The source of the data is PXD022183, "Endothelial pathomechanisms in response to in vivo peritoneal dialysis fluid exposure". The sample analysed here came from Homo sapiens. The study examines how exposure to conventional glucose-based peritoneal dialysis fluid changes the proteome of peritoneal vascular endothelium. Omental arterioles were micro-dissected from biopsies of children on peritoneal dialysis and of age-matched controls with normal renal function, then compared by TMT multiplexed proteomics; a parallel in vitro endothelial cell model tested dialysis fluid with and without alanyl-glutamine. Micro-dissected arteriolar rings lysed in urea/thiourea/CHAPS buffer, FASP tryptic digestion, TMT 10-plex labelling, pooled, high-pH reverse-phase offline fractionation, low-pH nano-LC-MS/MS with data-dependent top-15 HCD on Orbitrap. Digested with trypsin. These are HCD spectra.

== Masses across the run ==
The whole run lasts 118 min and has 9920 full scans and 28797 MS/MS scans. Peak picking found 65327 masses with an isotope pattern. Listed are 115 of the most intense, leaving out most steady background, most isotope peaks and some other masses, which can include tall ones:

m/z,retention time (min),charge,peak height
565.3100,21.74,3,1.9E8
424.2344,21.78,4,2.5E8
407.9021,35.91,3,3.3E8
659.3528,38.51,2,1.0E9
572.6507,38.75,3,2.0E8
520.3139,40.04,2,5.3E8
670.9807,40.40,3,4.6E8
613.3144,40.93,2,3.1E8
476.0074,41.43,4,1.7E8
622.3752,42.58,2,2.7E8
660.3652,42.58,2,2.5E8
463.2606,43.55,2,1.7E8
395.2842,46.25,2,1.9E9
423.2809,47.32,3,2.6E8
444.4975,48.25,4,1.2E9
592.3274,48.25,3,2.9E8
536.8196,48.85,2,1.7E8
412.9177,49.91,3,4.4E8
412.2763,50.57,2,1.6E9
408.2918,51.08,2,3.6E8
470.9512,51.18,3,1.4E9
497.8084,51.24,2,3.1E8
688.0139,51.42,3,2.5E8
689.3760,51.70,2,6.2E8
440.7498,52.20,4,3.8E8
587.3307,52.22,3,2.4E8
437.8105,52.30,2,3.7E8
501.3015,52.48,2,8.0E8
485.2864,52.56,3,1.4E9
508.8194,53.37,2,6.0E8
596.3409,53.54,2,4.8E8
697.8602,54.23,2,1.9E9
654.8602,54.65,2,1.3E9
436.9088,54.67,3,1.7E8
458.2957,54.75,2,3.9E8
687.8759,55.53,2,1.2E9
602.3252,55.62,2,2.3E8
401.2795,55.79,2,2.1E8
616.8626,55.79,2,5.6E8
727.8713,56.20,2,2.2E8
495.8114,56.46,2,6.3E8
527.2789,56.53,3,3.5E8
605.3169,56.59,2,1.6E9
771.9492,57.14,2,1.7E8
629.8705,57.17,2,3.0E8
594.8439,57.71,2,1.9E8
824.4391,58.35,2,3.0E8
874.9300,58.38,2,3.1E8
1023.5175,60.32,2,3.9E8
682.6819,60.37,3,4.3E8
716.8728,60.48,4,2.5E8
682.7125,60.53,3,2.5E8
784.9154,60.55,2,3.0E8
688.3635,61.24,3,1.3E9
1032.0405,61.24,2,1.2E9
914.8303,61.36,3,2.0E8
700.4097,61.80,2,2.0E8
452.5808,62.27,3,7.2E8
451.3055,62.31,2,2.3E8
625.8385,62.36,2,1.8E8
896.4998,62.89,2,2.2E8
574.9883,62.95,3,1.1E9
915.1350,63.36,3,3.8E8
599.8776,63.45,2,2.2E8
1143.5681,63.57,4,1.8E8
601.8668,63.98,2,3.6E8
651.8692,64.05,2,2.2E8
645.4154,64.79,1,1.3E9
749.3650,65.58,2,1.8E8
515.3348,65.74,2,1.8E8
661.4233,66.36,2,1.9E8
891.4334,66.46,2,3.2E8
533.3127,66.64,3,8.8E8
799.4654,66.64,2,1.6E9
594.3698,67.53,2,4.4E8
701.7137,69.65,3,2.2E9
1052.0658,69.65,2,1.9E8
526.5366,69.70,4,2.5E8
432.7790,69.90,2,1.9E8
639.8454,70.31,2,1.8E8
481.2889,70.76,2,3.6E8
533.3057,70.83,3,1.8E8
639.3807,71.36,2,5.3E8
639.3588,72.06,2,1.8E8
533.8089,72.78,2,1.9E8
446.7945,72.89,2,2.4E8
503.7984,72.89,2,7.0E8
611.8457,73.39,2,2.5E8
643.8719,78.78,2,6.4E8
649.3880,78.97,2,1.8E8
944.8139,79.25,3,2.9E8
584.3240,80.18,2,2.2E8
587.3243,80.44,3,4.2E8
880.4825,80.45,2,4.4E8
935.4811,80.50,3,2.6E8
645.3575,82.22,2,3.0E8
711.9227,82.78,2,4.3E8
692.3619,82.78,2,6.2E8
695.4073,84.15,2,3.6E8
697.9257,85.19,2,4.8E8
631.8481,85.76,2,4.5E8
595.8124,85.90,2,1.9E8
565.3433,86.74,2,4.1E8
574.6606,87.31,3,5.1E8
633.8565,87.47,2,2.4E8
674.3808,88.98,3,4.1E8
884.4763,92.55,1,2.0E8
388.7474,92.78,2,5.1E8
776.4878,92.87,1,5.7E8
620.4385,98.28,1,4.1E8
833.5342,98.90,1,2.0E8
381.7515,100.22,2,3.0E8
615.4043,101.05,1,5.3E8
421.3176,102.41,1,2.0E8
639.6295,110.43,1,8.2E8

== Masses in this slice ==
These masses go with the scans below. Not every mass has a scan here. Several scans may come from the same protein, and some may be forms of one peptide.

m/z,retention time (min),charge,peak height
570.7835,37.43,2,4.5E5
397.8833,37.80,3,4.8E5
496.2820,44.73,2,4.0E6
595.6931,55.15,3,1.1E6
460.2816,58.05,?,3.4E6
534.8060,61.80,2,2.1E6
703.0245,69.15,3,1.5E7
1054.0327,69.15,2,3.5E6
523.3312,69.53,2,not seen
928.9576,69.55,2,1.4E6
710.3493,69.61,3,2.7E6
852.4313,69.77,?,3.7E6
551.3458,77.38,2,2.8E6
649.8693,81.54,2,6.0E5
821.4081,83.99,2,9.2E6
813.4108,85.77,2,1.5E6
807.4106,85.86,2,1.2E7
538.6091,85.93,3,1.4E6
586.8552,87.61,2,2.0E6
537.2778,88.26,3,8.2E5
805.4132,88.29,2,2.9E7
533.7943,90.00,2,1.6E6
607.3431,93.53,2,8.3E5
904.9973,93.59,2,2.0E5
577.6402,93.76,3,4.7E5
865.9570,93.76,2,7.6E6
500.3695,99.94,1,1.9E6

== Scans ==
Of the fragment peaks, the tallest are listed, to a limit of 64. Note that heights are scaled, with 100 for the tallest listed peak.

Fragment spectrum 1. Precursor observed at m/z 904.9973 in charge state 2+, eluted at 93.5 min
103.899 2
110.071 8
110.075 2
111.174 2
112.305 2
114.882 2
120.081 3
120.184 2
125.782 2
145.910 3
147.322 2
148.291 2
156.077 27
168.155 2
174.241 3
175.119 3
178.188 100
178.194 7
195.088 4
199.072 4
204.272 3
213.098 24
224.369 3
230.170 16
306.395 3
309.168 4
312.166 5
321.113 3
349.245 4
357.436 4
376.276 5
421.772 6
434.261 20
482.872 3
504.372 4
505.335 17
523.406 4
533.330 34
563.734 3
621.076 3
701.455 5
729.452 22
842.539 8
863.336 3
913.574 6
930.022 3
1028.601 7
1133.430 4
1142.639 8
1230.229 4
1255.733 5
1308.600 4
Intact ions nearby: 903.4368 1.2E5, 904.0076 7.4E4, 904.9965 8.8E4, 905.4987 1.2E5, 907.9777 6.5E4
Proposed peptide: [+229.1629]-FGVPVIADGGIQNVGH (prob. 0.99)
Source protein: Inosine-5'-monophosphate dehydrogenase 2 (IMPDH2, P12268)
Peak identities:
- 110.071: imm H
- 120.081: imm F
- 156.077: y1
- 195.088: y2-H2O
- 213.098: y2
- 230.170: tag ion
- 312.166: y3
- 349.245: a1
- 434.261: b2
- 505.335: a3
- 533.330: b3
- 701.455: a5
- 729.452: b5
- 842.539: b6
- 913.574: b7
- 1028.601: b8
- 1142.639: b10
- 1255.733: b11

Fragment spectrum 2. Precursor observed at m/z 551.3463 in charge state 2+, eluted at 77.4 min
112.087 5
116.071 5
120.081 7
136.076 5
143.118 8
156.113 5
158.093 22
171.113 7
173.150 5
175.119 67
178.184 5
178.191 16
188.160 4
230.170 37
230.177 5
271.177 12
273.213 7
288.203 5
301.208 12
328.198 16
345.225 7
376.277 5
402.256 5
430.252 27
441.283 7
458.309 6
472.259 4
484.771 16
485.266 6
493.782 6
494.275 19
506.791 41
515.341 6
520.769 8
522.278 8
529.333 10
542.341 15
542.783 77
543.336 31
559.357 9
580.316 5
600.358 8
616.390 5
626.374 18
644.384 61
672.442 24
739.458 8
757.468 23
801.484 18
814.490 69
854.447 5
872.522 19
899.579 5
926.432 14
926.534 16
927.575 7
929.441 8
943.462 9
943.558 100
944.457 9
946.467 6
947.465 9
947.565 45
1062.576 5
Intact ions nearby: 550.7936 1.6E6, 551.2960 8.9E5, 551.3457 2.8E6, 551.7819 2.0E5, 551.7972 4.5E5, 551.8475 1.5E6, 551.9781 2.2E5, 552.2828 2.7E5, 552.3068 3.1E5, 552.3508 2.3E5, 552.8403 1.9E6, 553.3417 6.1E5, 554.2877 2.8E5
Proposed peptide: [+229.1629]-AELTLGLR (prob. 0.99)
Source protein: Smoothelin (SMTN, P53814)
Peak identities:
- 112.087: imm R-NH3
- 143.118: int(LG-CO)
- 158.093: y1-NH3
- 171.113: int(LG)
- 175.119: y1
- 230.170: tag ion
- 271.177: y2-NH3
- 273.213: a1
- 288.203: y2
- 301.208: b1
- 328.198: y3-NH3
- 345.225: y3
- 402.256: a2
- 430.252: b2
- 441.283: y4-NH3
- 458.309: y4
- 515.341: a3
- 542.341: precursor-H2O(2+)
- 543.336: b3
- 559.357: y5
- 616.390: a4
- 626.374: b4-H2O
- 644.384: b4
- 672.442: y6
- 739.458: b5-H2O
- 757.468: b5
- 801.484: y7
- 814.490: b6
- 899.579: a7
- 927.575: b7

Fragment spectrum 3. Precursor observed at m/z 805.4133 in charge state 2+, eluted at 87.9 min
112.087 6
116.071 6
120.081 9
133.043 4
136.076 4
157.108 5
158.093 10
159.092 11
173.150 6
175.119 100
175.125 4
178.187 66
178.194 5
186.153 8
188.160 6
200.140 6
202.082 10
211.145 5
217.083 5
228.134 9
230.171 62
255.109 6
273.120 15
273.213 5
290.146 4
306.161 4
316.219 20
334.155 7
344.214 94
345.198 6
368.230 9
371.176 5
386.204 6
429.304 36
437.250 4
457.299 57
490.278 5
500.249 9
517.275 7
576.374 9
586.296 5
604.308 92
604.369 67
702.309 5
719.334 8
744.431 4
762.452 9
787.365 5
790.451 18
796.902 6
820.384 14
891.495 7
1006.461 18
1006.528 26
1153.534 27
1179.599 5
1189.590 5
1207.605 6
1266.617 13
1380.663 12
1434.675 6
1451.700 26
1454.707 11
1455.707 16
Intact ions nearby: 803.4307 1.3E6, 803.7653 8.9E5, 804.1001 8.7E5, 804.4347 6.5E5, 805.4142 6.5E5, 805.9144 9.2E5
Proposed peptide: [+229.1629]-NIFWTDSNLDR (prob. 0.99)
Source protein: Nidogen-1 (NID1, P14543)
Peak identities:
- 112.087: imm R-NH3
- 120.081: imm F
- 157.108: y1-H2O
- 158.093: y1-NH3
- 159.092: imm W
- 175.119: y1
- 200.140: int(NL-CO)
- 202.082: int(SN)
- 217.083: int(TD)
- 228.134: int(NL)
- 230.171: tag ion
- 273.120: y2-NH3
- 290.146: y2
- 306.161: int(FW-CO)
- 316.219: a1
- 334.155: int(FW)
- 344.214: b1
- 386.204: y3-NH3
- 429.304: a2
- 457.299: b2
- 500.249: y4-NH3
- 517.275: y4
- 576.374: a3
- 586.296: y5-H2O
- 604.308: y5
- 604.369: b3
- 702.309: y6-NH3
- 719.334: y6
- 762.452: a4
- 790.451: b4
- 796.902: precursor-NH3(2+)
- 820.384: y7
- 891.495: b5
- 1006.461: y8
- 1006.528: b6
- 1153.534: y9
- 1179.599: a8
- 1189.590: b8-H2O
- 1207.605: b8
- 1266.617: y10

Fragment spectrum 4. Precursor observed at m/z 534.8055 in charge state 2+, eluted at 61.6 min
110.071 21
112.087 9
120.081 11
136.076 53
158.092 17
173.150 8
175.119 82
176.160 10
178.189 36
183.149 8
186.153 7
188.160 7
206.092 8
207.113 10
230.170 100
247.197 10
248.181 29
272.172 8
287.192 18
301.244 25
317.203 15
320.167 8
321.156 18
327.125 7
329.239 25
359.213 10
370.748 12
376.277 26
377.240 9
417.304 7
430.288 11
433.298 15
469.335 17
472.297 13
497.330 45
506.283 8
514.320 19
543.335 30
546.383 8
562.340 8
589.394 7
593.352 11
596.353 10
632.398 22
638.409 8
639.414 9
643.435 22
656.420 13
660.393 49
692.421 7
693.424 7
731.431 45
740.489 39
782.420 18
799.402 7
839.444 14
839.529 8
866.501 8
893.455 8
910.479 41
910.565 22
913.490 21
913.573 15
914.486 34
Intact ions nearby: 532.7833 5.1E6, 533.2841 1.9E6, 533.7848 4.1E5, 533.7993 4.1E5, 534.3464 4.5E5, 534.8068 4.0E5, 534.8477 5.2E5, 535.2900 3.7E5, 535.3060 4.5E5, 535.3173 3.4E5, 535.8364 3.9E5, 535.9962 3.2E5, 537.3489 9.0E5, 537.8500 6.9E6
Proposed peptide: [+229.1629]-GPLYAYR (prob. 0.95)
Source protein: Integrin alpha-1 (ITGA1, P56199)
Peak identities:
- 112.087: imm R-NH3
- 136.076: imm Y
- 158.092: y1-NH3
- 175.119: y1
- 230.170: tag ion
- 287.192: b1
- 321.156: y2-NH3
- 469.335: a3
- 497.330: b3
- 632.398: a4
- 660.393: b4
- 731.431: b5
- 782.420: y6

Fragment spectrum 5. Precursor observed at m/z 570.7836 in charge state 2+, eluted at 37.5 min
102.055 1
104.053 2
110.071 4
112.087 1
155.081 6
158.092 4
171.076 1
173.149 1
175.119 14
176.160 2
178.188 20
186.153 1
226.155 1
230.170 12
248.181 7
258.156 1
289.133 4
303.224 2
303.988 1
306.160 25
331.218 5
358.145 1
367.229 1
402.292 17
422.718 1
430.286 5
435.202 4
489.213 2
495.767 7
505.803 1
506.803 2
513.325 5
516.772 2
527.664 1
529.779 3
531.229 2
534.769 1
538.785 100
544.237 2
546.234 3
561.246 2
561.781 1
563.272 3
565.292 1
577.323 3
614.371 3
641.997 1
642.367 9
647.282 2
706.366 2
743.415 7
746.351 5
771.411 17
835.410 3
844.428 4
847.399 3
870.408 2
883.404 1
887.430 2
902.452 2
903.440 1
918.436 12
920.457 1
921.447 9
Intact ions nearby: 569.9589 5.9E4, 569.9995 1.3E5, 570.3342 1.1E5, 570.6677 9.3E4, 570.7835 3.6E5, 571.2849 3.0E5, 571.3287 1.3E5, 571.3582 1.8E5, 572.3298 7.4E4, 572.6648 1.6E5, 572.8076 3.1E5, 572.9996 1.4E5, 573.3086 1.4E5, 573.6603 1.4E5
Proposed peptide: [+229.1629]-TVM[+15.9949]EEMR (prob. 0.99)
Source protein: Cysteine--tRNA ligase, cytoplasmic (CARS1, P49589)
Peak identities:
- 102.055: imm E
- 104.053: imm M
- 112.087: imm R-NH3
- 158.092: y1-NH3
- 175.119: y1
- 230.170: tag ion
- 289.133: y2-NH3
- 303.224: a1
- 306.160: y2
- 331.218: b1
- 402.292: a2
- 430.286: b2
- 435.202: y3
- 513.325: b3-CH4SO
- 538.785: precursor-CH4SO(2+)
- 546.234: y4-H2O
- 561.781: precursor-H2O(2+)
- 577.323: b3
- 642.367: b4-CH4SO
- 647.282: y5-CH4SO
- 706.366: b4
- 746.351: y6-CH4SO
- 771.411: b5-CH4SO
- 835.410: b5
- 902.452: b6-CH4SO

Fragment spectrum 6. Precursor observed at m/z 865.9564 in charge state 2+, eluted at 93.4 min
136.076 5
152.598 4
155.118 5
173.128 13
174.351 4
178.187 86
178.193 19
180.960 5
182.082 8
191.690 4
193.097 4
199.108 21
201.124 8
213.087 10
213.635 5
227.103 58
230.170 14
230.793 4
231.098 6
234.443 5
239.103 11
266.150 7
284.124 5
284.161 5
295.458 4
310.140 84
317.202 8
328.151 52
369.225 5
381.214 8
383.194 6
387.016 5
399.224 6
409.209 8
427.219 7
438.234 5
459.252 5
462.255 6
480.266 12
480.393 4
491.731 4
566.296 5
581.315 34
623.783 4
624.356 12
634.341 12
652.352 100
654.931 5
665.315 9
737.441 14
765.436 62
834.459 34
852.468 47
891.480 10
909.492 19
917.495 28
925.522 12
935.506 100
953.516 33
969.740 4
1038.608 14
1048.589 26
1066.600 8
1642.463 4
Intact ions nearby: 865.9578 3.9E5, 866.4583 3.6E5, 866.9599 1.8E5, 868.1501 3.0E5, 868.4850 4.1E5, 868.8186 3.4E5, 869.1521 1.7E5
Proposed peptide: [+229.1629]-SYTAISTIPETVGY (prob. 0.99)
Source protein: Nidogen-1 (NID1, P14543)
Peak identities:
- 136.076: imm Y
- 173.128: int(IS-CO)
- 182.082: y1
- 199.108: int(PE-CO)
- 201.124: int(IS)
- 213.087: int(ET-H2O)
- 227.103: int(PE)
- 230.170: tag ion
- 231.098: int(ET)
- 239.103: y2
- 310.140: int(PET-H2O)
- 317.202: b1
- 328.151: int(PET)
- 399.224: int(STIP)
- 427.219: int(PETV)
- 462.255: b2-H2O
- 480.266: b2
- 581.315: b3
- 624.356: a4
- 634.341: b4-H2O
- 652.352: b4
- 665.315: y6
- 737.441: a5
- 765.436: b5
- 834.459: b6-H2O
- 852.468: b6
- 925.522: a7
- 935.506: b7-H2O
- 953.516: b7
- 1038.608: a8
- 1048.589: b8-H2O
- 1066.600: b8

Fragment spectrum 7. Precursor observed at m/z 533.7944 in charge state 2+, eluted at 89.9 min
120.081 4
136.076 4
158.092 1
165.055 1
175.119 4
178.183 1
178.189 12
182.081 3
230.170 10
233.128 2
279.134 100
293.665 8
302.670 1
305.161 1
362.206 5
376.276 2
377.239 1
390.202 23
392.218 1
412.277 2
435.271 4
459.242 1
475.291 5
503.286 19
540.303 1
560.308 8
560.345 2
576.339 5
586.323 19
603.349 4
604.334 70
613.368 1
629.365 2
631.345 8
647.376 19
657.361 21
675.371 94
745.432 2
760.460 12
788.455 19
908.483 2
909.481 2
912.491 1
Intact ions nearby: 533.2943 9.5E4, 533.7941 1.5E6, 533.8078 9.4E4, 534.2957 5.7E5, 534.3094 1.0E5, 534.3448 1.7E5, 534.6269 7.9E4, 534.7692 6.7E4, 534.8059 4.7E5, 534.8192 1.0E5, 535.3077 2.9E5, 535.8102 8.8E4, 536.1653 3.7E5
Proposed peptide: [+229.1629]-C[+57.0215]LTALPY (prob. 0.99)
Source protein: C-type mannose receptor 2 (MRC2, Q9UBG0)
Peak identities:
- 136.076: imm Y
- 182.081: y1
- 230.170: tag ion
- 279.134: y2
- 362.206: a1
- 390.202: b1
- 392.218: y3
- 475.291: a2
- 503.286: b2
- 576.339: a3
- 586.323: b3-H2O
- 604.334: b3
- 647.376: a4
- 657.361: b4-H2O
- 675.371: b4
- 760.460: a5
- 788.455: b5

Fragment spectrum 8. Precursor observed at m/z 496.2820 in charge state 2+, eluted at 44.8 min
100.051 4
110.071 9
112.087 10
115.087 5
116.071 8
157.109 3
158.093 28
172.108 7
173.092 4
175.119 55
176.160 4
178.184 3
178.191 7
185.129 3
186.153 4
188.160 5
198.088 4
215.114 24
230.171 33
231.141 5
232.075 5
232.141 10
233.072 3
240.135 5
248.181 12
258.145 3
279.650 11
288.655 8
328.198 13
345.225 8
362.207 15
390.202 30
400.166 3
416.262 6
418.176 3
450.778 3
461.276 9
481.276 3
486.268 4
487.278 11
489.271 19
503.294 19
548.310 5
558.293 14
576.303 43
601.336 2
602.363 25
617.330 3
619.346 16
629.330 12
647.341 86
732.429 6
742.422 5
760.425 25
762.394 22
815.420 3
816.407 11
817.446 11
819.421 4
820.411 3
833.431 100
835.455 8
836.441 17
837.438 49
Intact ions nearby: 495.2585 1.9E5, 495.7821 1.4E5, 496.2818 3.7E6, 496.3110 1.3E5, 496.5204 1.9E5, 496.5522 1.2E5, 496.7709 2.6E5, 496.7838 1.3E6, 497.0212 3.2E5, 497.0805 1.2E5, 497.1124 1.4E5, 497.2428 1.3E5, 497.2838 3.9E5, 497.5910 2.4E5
Proposed peptide: [+229.1629]-C[+57.0215]VSALGR (prob. 0.99)
Source protein: Transforming growth factor beta-1-induced transcript 1 protein (TGFB1I1, O43294)
Peak identities:
- 112.087: imm R-NH3
- 157.109: y1-H2O
- 158.093: y1-NH3
- 175.119: y1
- 185.129: int(AL)
- 215.114: y2-NH3
- 230.171: tag ion
- 232.141: y2
- 240.135: int(VSA-H2O)
- 258.145: int(VSA)
- 328.198: y3-NH3
- 345.225: y3
- 362.207: a1
- 390.202: b1
- 416.262: y4
- 461.276: a2
- 486.268: y5-NH3
- 487.278: precursor-H2O(2+)
- 489.271: b2
- 503.294: y5
- 548.310: a3
- 558.293: b3-H2O
- 576.303: b3
- 602.363: y6
- 619.346: a4
- 629.330: b4-H2O
- 647.341: b4
- 732.429: a5
- 760.425: b5
- 817.446: b6

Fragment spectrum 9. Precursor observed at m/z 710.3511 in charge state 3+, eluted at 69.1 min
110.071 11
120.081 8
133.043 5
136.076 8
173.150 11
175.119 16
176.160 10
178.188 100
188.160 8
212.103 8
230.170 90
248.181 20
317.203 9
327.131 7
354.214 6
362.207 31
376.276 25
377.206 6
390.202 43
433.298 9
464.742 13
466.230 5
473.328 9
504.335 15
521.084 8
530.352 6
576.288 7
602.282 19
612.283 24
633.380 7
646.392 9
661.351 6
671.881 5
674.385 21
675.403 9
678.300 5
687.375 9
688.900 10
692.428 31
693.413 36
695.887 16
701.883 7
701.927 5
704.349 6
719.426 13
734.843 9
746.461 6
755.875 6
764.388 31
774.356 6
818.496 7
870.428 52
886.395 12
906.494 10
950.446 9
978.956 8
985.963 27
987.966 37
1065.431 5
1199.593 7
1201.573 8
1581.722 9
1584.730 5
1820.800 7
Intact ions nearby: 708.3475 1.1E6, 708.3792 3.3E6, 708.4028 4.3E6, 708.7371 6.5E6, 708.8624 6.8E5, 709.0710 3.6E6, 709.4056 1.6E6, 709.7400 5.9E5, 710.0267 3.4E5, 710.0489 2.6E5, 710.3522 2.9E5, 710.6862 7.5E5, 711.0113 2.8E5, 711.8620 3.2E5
Proposed peptide: [+229.1629]-C[+57.0215]PDNTLGVDC[+57.0215]IEQK[+229.1629], carrying a sodium ion in place of a proton (+21.982 Da) at an undetermined site (prob. 0.90)
Source protein: Nidogen-1 (NID1, P14543)
Peak identities:
- 133.043: imm C(cam)
- 230.170: tag ion
- 327.131: int(PDN)
- 362.207: a1
- 376.276: y1
- 390.202: b1
- 504.335: y2
- 602.282: b3
- 633.380: y3
- 704.349: precursor-H2O(3+)
- 746.461: y4
- 755.875: y11-NH3(2+)
- 764.388: y11(2+)
- 870.428: y13(2+)
- 906.494: y5
- 1199.593: y8

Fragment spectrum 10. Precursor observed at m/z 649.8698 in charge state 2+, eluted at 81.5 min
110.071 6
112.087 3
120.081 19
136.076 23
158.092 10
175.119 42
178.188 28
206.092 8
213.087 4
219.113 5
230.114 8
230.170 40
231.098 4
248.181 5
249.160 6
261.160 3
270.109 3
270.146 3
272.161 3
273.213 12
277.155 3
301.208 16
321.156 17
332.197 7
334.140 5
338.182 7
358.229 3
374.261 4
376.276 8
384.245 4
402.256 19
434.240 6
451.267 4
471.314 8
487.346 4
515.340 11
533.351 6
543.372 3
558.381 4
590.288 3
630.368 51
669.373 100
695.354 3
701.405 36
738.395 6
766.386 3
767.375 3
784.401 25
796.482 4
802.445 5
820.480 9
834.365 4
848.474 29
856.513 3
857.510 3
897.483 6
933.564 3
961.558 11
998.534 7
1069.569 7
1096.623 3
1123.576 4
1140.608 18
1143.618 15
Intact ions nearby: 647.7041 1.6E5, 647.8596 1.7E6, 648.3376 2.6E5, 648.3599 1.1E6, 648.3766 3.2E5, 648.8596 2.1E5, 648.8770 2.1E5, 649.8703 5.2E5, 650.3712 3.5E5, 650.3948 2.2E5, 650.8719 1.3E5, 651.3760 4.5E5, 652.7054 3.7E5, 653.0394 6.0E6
Proposed peptide: [+229.1629]-ATLN[+0.9840]AFLYR (prob. 0.99)
Source protein: ATPase family AAA domain-containing protein 3A (ATAD3A, Q9NVI7) (or a close relative)
Peak identities:
- 112.087: imm R-NH3
- 120.081: imm F
- 136.076: imm Y
- 158.092: y1-NH3
- 175.119: y1
- 219.113: int(AF)
- 230.170: tag ion
- 249.160: int(LY-CO)
- 261.160: int(FL)
- 273.213: a1
- 277.155: int(LY)
- 301.208: b1
- 321.156: y2-NH3
- 332.197: int(AFL)
- 334.140: int(N[+0.9840]AF)
- 338.182: y2
- 374.261: a2
- 384.245: b2-H2O
- 402.256: b2
- 434.240: y3-NH3
- 451.267: y3
- 487.346: a3
- 515.340: b3
- 630.368: b4
- 669.373: y5
- 701.405: b5
- 767.375: y6-NH3
- 784.401: y6
- 820.480: a6
- 848.474: b6
- 897.483: y7
- 933.564: a7
- 961.558: b7
- 998.534: y8

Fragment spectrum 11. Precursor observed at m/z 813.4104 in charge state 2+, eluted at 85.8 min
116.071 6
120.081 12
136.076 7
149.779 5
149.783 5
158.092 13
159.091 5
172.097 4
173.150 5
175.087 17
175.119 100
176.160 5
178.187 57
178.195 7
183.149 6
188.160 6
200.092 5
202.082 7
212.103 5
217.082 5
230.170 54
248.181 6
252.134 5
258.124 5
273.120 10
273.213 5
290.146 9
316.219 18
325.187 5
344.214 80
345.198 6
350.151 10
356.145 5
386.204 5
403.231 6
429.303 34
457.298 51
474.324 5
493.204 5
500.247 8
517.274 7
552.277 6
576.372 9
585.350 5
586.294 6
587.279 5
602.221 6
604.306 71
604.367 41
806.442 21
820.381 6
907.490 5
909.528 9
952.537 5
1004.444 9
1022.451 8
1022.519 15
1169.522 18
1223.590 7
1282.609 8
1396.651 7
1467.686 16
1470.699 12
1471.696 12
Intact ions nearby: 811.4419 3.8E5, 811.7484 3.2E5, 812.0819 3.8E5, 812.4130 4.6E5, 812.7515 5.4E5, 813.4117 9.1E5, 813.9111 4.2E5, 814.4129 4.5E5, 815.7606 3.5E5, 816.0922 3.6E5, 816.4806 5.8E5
Compared with scan 3, this peptide measures about 15.99 Da heavier. Shared peaks include that scan's b1, b2, b3, y1, y2, y4, y5 and y7. Moved by the same mass: that scan's b4 to 806.442, b5 to 907.490, b6 to 1022.519, b8 to 1223.590, y8 to 1022.451.
Proposed peptide: [+229.1629]-NIFW[+15.9949]TDSNLDR (prob. 0.90)
Source protein: Nidogen-1 (NID1, P14543)
Peak identities:
- 120.081: imm F
- 158.092: y1-NH3
- 159.091: imm W
- 175.119: y1
- 202.082: int(SN)
- 217.082: int(TD)
- 230.170: tag ion
- 273.120: y2-NH3
- 290.146: y2
- 316.219: a1
- 344.214: b1
- 350.151: int(FW[+15.9949])
- 386.204: y3-NH3
- 403.231: y3
- 429.303: a2
- 457.298: b2
- 500.247: y4-NH3
- 517.274: y4
- 576.372: a3
- 586.294: y5-H2O
- 587.279: y5-NH3
- 604.306: y5
- 604.367: b3
- 806.442: b4
- 820.381: y7
- 907.490: b5
- 1004.444: y8-H2O
- 1022.451: y8
- 1022.519: b6
- 1169.522: y9
- 1223.590: b8
- 1282.609: y10

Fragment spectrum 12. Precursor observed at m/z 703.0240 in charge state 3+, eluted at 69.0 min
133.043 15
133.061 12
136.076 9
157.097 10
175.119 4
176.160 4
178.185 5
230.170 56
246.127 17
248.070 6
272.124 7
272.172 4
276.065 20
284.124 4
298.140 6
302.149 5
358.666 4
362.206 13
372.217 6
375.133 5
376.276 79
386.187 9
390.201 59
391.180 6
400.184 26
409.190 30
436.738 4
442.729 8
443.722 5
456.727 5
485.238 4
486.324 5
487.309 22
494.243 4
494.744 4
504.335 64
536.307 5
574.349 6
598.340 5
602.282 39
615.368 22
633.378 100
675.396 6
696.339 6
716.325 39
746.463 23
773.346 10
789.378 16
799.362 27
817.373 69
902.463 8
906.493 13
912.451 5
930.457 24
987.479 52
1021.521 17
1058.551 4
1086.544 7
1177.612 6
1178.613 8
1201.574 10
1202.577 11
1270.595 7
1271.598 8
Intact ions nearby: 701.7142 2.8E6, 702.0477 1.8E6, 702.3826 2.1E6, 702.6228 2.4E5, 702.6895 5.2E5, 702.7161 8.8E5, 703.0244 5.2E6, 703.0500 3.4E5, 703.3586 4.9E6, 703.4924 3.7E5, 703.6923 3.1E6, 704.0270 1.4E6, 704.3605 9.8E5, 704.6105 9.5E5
Relative to scan 9, the neutral mass is about 21.98 Da lighter. Shared peaks include scan 9's b1, b3, y1, y2, y3, y4 and y5. Moved by the same mass: that scan's y8 to 1177.612.
Proposed peptide: [+229.1629]-C[+57.0215]PDNTLGVDC[+57.0215]IEQK[+229.1629] (prob. 0.99)
Source protein: Nidogen-1 (NID1, P14543)
Peak identities:
- 133.043: imm C(cam)
- 157.097: int(GV)
- 230.170: tag ion
- 248.070: int(DC[+57.0215]-CO)
- 272.124: int(GVD)
- 276.065: int(DC[+57.0215])
- 362.206: a1
- 375.133: int(VDC[+57.0215])
- 376.276: y1
- 390.201: b1
- 486.324: y2-H2O
- 487.309: y2-NH3
- 504.335: y2
- 602.282: b3
- 615.368: y3-H2O
- 633.378: y3
- 716.325: b4
- 746.463: y4
- 789.378: a5
- 799.362: b5-H2O
- 817.373: b5
- 902.463: a6
- 906.493: y5
- 912.451: b6-H2O
- 930.457: b6
- 987.479: b7
- 1021.521: y6
- 1058.551: a8
- 1086.544: b8
- 1177.612: y8
- 1178.613: y8+i
- 1201.574: b9
- 1202.577: b9+i

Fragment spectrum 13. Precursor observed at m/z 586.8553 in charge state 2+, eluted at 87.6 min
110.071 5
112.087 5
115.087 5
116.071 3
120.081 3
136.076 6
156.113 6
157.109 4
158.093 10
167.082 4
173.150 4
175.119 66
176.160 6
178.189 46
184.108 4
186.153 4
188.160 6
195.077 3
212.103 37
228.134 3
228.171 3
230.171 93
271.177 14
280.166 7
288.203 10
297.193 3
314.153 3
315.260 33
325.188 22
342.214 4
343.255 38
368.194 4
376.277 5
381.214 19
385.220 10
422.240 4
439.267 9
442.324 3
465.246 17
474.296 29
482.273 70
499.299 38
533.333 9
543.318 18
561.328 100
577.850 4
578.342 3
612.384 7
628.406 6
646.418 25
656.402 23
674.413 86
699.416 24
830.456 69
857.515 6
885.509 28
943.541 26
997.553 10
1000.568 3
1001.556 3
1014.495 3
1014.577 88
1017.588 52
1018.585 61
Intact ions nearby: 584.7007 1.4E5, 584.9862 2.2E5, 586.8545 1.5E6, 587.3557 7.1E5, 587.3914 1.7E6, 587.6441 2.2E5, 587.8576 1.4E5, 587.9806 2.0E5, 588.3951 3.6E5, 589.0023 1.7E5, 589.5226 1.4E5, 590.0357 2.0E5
Proposed peptide: [+229.1629]-IMSIPNLR (prob. 0.99)
Source protein: Dynactin subunit 4 (DCTN4, Q9UJW0)
Peak identities:
- 112.087: imm R-NH3
- 157.109: y1-H2O
- 158.093: y1-NH3
- 175.119: y1
- 184.108: int(PN-CO)
- 212.103: int(PN)
- 228.134: int(NL)
- 230.171: tag ion
- 271.177: y2-NH3
- 288.203: y2
- 315.260: a1
- 325.188: int(IPN)
- 343.255: b1
- 385.220: y3-NH3
- 474.296: b2
- 482.273: y4-NH3
- 499.299: y4
- 533.333: a3
- 543.318: b3-H2O
- 561.328: b3
- 577.850: precursor-H2O(2+)
- 578.342: precursor-NH3(2+)
- 612.384: y5
- 646.418: a4
- 656.402: b4-H2O
- 674.413: b4
- 699.416: y6
- 830.456: y7
- 857.515: a6
- 885.509: b6

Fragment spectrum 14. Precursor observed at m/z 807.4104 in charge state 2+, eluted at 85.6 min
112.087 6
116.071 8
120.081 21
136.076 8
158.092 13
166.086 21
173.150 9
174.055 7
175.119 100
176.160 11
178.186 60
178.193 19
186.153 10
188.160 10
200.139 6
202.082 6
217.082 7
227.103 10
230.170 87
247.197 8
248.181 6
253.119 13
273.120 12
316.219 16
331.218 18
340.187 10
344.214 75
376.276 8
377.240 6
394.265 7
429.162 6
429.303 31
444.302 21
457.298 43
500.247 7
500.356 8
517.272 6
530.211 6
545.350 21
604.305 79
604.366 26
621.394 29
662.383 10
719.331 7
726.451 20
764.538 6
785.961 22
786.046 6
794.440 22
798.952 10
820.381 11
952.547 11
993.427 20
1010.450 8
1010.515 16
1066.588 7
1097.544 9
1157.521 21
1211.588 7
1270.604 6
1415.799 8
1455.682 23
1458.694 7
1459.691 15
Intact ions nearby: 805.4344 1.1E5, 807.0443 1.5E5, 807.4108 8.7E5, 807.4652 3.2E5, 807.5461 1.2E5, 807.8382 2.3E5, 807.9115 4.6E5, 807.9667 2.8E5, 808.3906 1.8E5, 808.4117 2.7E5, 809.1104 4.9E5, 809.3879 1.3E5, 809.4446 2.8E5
Relative to scan 3, the neutral mass is about 3.99 Da heavier. The peaks in common include that scan's b1, b2, b3, y1, y4, y5, y6 and y7. Shifted by that mass: that scan's b4 to 794.440, b6 to 1010.515, b8 to 1211.588, y8 to 1010.450, y9 to 1157.521.
Proposed peptide: [+229.1629]-NIFW[+3.9949]TDSNLDR (prob. 0.90)
Source protein: Nidogen-1 (NID1, P14543)
Peak identities:
- 112.087: imm R-NH3
- 120.081: imm F
- 158.092: y1-NH3
- 175.119: y1
- 202.082: int(SN)
- 217.082: int(TD)
- 230.170: tag ion
- 273.120: y2-NH3
- 316.219: a1
- 344.214: b1
- 429.303: a2
- 457.298: b2
- 500.247: y4-NH3
- 517.272: y4
- 604.305: y5
- 604.366: b3
- 719.331: y6
- 794.440: b4
- 820.381: y7
- 993.427: y8-NH3
- 1010.450: y8
- 1010.515: b6
- 1097.544: b7
- 1157.521: y9
- 1211.588: b8
- 1270.604: y10

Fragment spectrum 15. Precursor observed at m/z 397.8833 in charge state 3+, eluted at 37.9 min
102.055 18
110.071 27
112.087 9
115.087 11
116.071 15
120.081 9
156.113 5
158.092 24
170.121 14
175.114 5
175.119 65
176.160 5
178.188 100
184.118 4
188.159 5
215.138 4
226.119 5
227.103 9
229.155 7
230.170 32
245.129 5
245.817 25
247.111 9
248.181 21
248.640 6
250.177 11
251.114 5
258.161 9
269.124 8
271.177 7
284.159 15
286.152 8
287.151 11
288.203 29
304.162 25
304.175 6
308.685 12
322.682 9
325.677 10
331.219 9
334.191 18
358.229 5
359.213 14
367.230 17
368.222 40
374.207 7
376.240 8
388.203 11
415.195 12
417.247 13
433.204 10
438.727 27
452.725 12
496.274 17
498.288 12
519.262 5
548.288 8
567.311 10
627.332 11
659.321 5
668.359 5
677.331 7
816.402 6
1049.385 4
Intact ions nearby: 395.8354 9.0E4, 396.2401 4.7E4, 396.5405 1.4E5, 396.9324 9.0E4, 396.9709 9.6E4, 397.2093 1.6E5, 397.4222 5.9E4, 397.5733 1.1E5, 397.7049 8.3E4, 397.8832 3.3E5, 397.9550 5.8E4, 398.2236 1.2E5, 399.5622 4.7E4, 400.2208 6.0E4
Proposed peptide: [+229.1629]-EREMELR (prob. 0.99)
Source protein: ATPase family AAA domain-containing protein 3A (ATAD3A, Q9NVI7) (or a close relative)
Peak identities:
- 102.055: imm E
- 112.087: imm R-NH3
- 158.092: y1-NH3
- 175.119: y1
- 230.170: tag ion
- 258.161: b2(2+)
- 271.177: y2-NH3
- 288.203: y2
- 322.682: b3(2+)
- 331.219: a1
- 359.213: b1
- 388.203: b4(2+)
- 417.247: y3
- 452.725: b5(2+)
- 498.288: b2-NH3
- 548.288: y4
- 627.332: b3-NH3
- 659.321: y5-H2O
- 677.331: y5
- 816.402: y6-NH3

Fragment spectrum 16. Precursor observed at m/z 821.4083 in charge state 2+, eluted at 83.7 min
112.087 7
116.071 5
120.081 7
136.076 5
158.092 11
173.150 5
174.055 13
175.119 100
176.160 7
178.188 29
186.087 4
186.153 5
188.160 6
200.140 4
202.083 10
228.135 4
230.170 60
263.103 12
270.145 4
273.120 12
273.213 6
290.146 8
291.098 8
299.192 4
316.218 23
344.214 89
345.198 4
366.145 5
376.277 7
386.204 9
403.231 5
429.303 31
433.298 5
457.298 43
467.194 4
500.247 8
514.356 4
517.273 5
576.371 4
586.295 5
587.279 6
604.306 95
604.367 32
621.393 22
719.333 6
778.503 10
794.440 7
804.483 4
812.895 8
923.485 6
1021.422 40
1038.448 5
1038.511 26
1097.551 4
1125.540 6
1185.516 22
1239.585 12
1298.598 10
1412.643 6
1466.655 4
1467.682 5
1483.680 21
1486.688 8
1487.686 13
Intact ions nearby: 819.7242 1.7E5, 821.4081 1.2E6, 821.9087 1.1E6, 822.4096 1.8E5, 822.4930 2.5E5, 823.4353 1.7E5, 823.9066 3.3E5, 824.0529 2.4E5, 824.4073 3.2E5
Compared with scan 3, this peptide measures about 31.99 Da heavier. Shared peaks include scan 3's b1, b2, b3, y1, y2, y4, y5 and y6. Moved by the same mass: scan 3's b5 to 923.485, b6 to 1038.511, b8 to 1239.585, y8 to 1038.448, y9 to 1185.516.
Proposed peptide: [+229.1629]-NIFW[+31.9898]TDSNLDR (prob. 0.90)
Source protein: Nidogen-1 (NID1, P14543)
Peak identities:
- 112.087: imm R-NH3
- 120.081: imm F
- 158.092: y1-NH3
- 175.119: y1
- 200.140: int(NL-CO)
- 202.083: int(SN)
- 228.135: int(NL)
- 230.170: tag ion
- 273.120: y2-NH3
- 290.146: y2
- 316.218: a1
- 344.214: b1
- 366.145: int(FW[+31.9898])
- 386.204: y3-NH3
- 403.231: y3
- 429.303: a2
- 457.298: b2
- 467.194: int(FW[+31.9898]T)
- 500.247: y4-NH3
- 517.273: y4
- 576.371: a3
- 586.295: y5-H2O
- 587.279: y5-NH3
- 604.306: y5
- 604.367: b3
- 719.333: y6
- 812.895: precursor-NH3(2+)
- 923.485: b5
- 1021.422: y8-NH3
- 1038.448: y8
- 1038.511: b6
- 1097.551: a7
- 1125.540: b7
- 1185.516: y9
- 1239.585: b8
- 1298.598: y10

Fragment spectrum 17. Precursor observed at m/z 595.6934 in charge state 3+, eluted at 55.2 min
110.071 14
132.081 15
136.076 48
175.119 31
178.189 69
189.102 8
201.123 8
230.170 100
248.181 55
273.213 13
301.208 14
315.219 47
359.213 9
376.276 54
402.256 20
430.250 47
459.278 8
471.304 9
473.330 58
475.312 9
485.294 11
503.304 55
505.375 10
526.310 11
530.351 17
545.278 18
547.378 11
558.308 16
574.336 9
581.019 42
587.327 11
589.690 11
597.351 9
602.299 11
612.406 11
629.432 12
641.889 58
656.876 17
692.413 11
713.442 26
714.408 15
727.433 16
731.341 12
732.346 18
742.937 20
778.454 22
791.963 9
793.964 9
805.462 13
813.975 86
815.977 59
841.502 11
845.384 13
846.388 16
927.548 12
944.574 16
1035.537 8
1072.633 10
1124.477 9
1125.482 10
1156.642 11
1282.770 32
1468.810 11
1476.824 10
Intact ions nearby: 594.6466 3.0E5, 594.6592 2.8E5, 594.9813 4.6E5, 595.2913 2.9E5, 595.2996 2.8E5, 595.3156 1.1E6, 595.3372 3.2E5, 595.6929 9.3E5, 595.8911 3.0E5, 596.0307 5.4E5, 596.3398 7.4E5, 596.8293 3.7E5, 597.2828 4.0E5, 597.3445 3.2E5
Proposed peptide: [+229.1629]-ATTPLQTVDRPK[+229.1629] (prob. 0.99)
Source protein: Isoform 7 of Sorbin and SH3 domain-containing protein 2 (SORBS2, O94875-7) (or a close relative)
Peak identities:
- 230.170: tag ion
- 273.213: a1
- 301.208: b1
- 315.219: y3(2+)
- 376.276: y1
- 402.256: b2
- 473.330: y2
- 475.312: a3
- 485.294: b3-H2O
- 503.304: b3
- 589.690: precursor-H2O(3+)
- 612.406: y3-NH3
- 629.432: y3
- 641.889: y9(2+)
- 656.876: b10(2+)
- 692.413: y10(2+)
- 713.442: b5
- 727.433: y4-NH3
- 742.937: y11(2+)
- 841.502: b6
- 927.548: y6-NH3
- 944.574: y6
- 1072.633: y7
- 1156.642: b9
- 1282.770: y9

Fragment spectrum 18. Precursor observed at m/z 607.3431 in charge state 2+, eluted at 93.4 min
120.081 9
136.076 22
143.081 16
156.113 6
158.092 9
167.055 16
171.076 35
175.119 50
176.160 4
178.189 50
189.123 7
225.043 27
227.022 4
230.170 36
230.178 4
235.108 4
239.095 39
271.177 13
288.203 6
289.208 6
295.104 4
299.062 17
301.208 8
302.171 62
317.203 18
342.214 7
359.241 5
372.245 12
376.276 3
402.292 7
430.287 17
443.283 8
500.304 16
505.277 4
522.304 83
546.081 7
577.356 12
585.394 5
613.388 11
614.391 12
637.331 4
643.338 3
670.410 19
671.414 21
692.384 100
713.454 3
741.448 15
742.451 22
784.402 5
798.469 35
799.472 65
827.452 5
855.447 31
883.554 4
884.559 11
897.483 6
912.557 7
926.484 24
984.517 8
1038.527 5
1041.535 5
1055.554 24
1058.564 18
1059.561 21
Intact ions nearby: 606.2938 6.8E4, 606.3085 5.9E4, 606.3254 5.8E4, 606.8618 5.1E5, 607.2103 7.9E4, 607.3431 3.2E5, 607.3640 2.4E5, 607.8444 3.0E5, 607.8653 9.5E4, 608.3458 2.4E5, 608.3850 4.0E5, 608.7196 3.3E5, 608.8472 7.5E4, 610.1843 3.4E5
Proposed peptide: [+229.1629]-SIFDYALR (prob. 0.99)
Source protein: Phosphoinositide 3-kinase regulatory subunit 4 (PIK3R4, Q99570)
Peak identities:
- 120.081: imm F
- 136.076: imm Y
- 158.092: y1-NH3
- 175.119: y1
- 230.170: tag ion
- 271.177: y2-NH3
- 288.203: y2
- 289.208: a1
- 317.203: b1
- 342.214: y3-NH3
- 359.241: y3
- 402.292: a2
- 430.287: b2
- 505.277: y4-NH3
- 522.304: y4
- 577.356: b3
- 637.331: y5
- 692.384: b4
- 784.402: y6
- 827.452: a5
- 855.447: b5
- 897.483: y7
- 926.484: b6

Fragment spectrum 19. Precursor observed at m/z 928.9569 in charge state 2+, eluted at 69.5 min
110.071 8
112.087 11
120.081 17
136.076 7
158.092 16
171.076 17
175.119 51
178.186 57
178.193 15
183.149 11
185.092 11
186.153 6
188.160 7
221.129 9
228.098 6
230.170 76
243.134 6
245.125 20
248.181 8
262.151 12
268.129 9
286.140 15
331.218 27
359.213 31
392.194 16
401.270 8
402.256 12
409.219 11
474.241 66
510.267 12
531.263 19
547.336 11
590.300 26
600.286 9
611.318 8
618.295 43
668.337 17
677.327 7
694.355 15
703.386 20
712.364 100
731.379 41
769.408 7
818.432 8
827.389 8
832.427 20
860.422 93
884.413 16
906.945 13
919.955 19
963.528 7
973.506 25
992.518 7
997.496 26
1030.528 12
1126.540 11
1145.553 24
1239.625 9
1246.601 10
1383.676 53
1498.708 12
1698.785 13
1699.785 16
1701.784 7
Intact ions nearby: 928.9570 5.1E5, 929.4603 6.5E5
Proposed peptide: [+229.1629]-EDGSLEIGDTTTFSR (prob. 0.99)
Source protein: Ubiquitin-like modifier-activating enzyme 7 (UBA7, P41226)
Peak identities:
- 112.087: imm R-NH3
- 120.081: imm F
- 158.092: y1-NH3
- 175.119: y1
- 230.170: tag ion
- 243.134: int(LE)
- 245.125: y2-NH3
- 262.151: y2
- 286.140: int(IGD)
- 331.218: a1
- 359.213: b1
- 392.194: y3-NH3
- 409.219: y3
- 474.241: b2
- 510.267: y4
- 531.263: b3
- 590.300: a4
- 600.286: b4-H2O
- 611.318: y5
- 618.295: b4
- 694.355: y6-H2O
- 703.386: a5
- 712.364: y6
- 731.379: b5
- 827.389: y7
- 832.427: a6
- 860.422: b6
- 884.413: y8
- 919.955: precursor-H2O(2+)
- 973.506: b7
- 997.496: y9
- 1030.528: b8
- 1126.540: y10
- 1145.553: b9
- 1239.625: y11
- 1246.601: b10
- 1383.676: y13
- 1498.708: y14

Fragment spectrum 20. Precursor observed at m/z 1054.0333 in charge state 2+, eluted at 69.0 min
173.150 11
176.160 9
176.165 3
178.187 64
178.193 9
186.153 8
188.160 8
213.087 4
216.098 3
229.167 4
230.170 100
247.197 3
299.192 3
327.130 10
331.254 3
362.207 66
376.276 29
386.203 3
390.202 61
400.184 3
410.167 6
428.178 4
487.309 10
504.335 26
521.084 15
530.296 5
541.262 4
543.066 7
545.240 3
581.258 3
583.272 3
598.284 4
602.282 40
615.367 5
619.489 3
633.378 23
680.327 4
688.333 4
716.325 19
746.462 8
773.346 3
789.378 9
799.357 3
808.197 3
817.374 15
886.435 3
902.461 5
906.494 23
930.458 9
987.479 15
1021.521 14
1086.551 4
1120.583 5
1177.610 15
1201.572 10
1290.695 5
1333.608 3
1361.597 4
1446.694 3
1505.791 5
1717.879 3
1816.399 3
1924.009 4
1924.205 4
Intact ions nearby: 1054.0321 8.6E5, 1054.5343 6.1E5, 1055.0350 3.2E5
The same neutral mass as scan 12, in a different charge state and at about the same time. Recurring here: scan 12's b9, y1, y2, y3, y4, y5, y6 and y8.
Proposed peptide: [+229.1629]-C[+57.0215]PDNTLGVDC[+57.0215]IEQK[+229.1629] (prob. 0.99)
Source protein: Nidogen-1 (NID1, P14543)
Peak identities:
- 213.087: int(PD)
- 216.098: int(NT)
- 230.170: tag ion
- 327.130: int(PDN)
- 362.207: a1
- 376.276: y1
- 386.203: int(NTLG)
- 390.202: b1
- 428.178: int(PDNT)
- 487.309: y2-NH3
- 504.335: y2
- 541.262: int(PDNTL)
- 598.284: int(PDNTLG)
- 602.282: b3
- 615.367: y3-H2O
- 633.378: y3
- 688.333: a4
- 716.325: b4
- 746.462: y4
- 789.378: a5
- 799.357: b5-H2O
- 817.374: b5
- 902.461: a6
- 906.494: y5
- 930.458: b6
- 987.479: b7
- 1021.521: y6
- 1086.551: b8
- 1120.583: y7
- 1177.610: y8
- 1201.572: b9
- 1290.695: y9
- 1333.608: a10
- 1361.597: b10
- 1505.791: y11
- 1717.879: y13

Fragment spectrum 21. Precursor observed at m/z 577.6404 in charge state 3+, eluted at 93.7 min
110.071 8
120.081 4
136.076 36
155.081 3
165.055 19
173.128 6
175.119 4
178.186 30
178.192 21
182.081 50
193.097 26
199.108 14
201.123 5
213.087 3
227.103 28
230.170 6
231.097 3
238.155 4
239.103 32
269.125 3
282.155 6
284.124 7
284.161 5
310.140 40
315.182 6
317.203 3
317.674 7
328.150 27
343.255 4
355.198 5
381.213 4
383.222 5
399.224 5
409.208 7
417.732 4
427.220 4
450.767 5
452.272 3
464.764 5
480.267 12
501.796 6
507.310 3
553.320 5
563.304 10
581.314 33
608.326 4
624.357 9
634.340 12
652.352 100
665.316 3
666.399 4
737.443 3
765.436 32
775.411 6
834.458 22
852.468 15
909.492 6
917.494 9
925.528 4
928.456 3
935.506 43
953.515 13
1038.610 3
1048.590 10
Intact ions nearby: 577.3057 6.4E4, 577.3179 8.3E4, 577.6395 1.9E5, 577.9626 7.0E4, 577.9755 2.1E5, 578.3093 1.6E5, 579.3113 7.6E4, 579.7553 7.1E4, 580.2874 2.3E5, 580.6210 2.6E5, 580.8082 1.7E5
Same neutral mass as scan 6, at another charge and at about the same time. Shared peaks include that scan's b3, b4, b5, b6, b7, y1, y2 and y6.
Proposed peptide: [+229.1629]-SYTAISTIPETVGY (prob. 0.99)
Source protein: Nidogen-1 (NID1, P14543)
Peak identities:
- 136.076: imm Y
- 173.128: int(IS-CO)
- 182.081: y1
- 199.108: int(PE-CO)
- 201.123: int(IS)
- 213.087: int(ET-H2O)
- 227.103: int(PE)
- 230.170: tag ion
- 231.097: int(ET)
- 239.103: y2
- 310.140: int(PET-H2O)
- 317.203: b1
- 328.150: int(PET)
- 399.224: int(STIP)
- 427.220: int(PETV)
- 452.272: a2
- 480.267: b2
- 553.320: a3
- 563.304: b3-H2O
- 581.314: b3
- 624.357: a4
- 634.340: b4-H2O
- 652.352: b4
- 665.316: y6
- 737.443: a5
- 765.436: b5
- 834.458: b6-H2O
- 852.468: b6
- 935.506: b7-H2O
- 953.515: b7
- 1048.590: b8-H2O

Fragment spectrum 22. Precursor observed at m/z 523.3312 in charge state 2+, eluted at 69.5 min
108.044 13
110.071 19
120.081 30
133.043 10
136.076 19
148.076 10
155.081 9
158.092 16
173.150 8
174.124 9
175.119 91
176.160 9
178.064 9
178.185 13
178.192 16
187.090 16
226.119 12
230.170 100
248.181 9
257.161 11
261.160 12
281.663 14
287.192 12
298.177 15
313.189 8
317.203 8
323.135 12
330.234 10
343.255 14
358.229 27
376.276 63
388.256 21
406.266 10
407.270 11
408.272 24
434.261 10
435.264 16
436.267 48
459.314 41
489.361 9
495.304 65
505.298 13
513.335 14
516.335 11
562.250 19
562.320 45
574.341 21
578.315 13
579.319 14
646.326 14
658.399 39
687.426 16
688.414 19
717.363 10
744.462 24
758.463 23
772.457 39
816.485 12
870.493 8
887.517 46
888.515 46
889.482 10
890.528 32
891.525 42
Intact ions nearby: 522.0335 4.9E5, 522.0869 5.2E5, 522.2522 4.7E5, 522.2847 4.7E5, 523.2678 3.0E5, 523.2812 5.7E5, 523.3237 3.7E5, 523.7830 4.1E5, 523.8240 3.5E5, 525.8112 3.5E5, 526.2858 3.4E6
Proposed peptide: [+229.1629]-SIGSIALR (prob. 0.98)
Source protein: GPI inositol-deacylase (PGAP1, Q75T13)
Peak identities:
- 158.092: y1-NH3
- 175.119: y1
- 230.170: tag ion
- 317.203: b1
- 459.314: a3
- 574.341: b4
- 687.426: b5
- 758.463: b6

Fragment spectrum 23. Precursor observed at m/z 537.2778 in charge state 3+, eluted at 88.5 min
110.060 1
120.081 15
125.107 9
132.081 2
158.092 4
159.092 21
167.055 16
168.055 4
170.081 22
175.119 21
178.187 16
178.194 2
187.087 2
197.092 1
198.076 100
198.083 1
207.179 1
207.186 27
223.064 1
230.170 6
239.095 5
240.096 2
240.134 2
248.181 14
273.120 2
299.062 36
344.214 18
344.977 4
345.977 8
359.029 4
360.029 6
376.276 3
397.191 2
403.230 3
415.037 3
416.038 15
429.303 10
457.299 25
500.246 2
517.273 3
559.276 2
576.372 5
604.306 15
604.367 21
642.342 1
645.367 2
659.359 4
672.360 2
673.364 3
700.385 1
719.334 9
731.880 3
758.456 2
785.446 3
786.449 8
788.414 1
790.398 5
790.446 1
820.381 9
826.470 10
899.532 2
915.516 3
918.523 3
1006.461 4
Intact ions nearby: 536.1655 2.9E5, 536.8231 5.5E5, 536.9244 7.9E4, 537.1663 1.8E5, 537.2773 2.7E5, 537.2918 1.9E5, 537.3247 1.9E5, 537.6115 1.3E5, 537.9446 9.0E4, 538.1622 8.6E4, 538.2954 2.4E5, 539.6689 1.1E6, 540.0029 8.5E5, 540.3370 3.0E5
Same neutral mass as scan 3, in a different charge state. The peaks in common include that scan's b3, b4, y1, y4, y5, y6, y7 and y8.
Proposed peptide: [+229.1629]-NIFWTDSNLDR (prob. 0.99)
Source protein: Nidogen-1 (NID1, P14543)
Peak identities:
- 120.081: imm F
- 158.092: y1-NH3
- 159.092: imm W
- 175.119: y1
- 230.170: tag ion
- 273.120: y2-NH3
- 344.214: b1
- 403.230: y3
- 429.303: a2
- 457.299: b2
- 500.246: y4-NH3
- 517.273: y4
- 576.372: a3
- 604.306: y5
- 604.367: b3
- 719.334: y6
- 790.446: b4
- 820.381: y7
- 1006.461: y8

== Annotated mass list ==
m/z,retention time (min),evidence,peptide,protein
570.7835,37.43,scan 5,[+229.1629]-TVM[+15.9949]EEMR,CARS1
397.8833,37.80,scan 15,[+229.1629]-EREMELR,ATAD3A (or a close relative)
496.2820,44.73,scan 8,[+229.1629]-C[+57.0215]VSALGR,TGFB1I1
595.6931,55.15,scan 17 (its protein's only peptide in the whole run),[+229.1629]-ATTPLQTVDRPK[+229.1629],SORBS2 (or a close relative) (rests on one peptide)
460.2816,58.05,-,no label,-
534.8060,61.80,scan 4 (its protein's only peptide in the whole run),[+229.1629]-GPLYAYR,ITGA1 (rests on one peptide)
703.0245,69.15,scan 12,[+229.1629]-C[+57.0215]PDNTLGVDC[+57.0215]IEQK[+229.1629],NID1
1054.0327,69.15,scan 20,[+229.1629]-C[+57.0215]PDNTLGVDC[+57.0215]IEQK[+229.1629],NID1
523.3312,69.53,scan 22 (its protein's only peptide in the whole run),[+229.1629]-SIGSIALR,PGAP1 (rests on one peptide)
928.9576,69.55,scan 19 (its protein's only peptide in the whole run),[+229.1629]-EDGSLEIGDTTTFSR,UBA7 (rests on one peptide)
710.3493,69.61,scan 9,[+229.1629]-C[+57.0215]PDNTLGVDC[+57.0215]IEQK[+229.1629] + a sodium ion in place of a proton (+21.982 Da) (site open),NID1
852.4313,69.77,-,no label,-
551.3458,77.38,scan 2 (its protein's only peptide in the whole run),[+229.1629]-AELTLGLR,SMTN (rests on one peptide)
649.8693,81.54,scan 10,[+229.1629]-ATLN[+0.9840]AFLYR,ATAD3A (or a close relative)
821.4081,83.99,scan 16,[+229.1629]-NIFW[+31.9898]TDSNLDR,NID1
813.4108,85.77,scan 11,[+229.1629]-NIFW[+15.9949]TDSNLDR,NID1
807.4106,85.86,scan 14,[+229.1629]-NIFW[+3.9949]TDSNLDR,NID1
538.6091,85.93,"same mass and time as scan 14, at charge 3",[+229.1629]-NIFW[+3.9949]TDSNLDR,NID1
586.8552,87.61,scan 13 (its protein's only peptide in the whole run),[+229.1629]-IMSIPNLR,DCTN4 (rests on one peptide)
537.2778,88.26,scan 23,[+229.1629]-NIFWTDSNLDR,NID1
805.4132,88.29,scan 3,[+229.1629]-NIFWTDSNLDR,NID1
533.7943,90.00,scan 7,[+229.1629]-C[+57.0215]LTALPY,MRC2
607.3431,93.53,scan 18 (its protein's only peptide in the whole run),[+229.1629]-SIFDYALR,PIK3R4 (rests on one peptide)
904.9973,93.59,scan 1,[+229.1629]-FGVPVIADGGIQNVGH,IMPDH2
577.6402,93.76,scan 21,[+229.1629]-SYTAISTIPETVGY,NID1
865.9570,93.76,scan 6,[+229.1629]-SYTAISTIPETVGY,NID1
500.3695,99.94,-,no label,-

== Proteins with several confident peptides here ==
- Scans 3, 6, 9, 11, 12, 14, 16, 20, 21 and 23: 3 peptides of Nidogen-1 (NID1, P14543). These scans cover residues 469-482, 1034-1044 and 1234-1247 of its 1247 residues.
- Scans 10 and 15: 2 peptides of ATPase family AAA domain-containing protein 3A (ATAD3A, Q9NVI7). These scans cover residues 175-181 and 431-439 of its 586 residues. Each could also come from a close relative.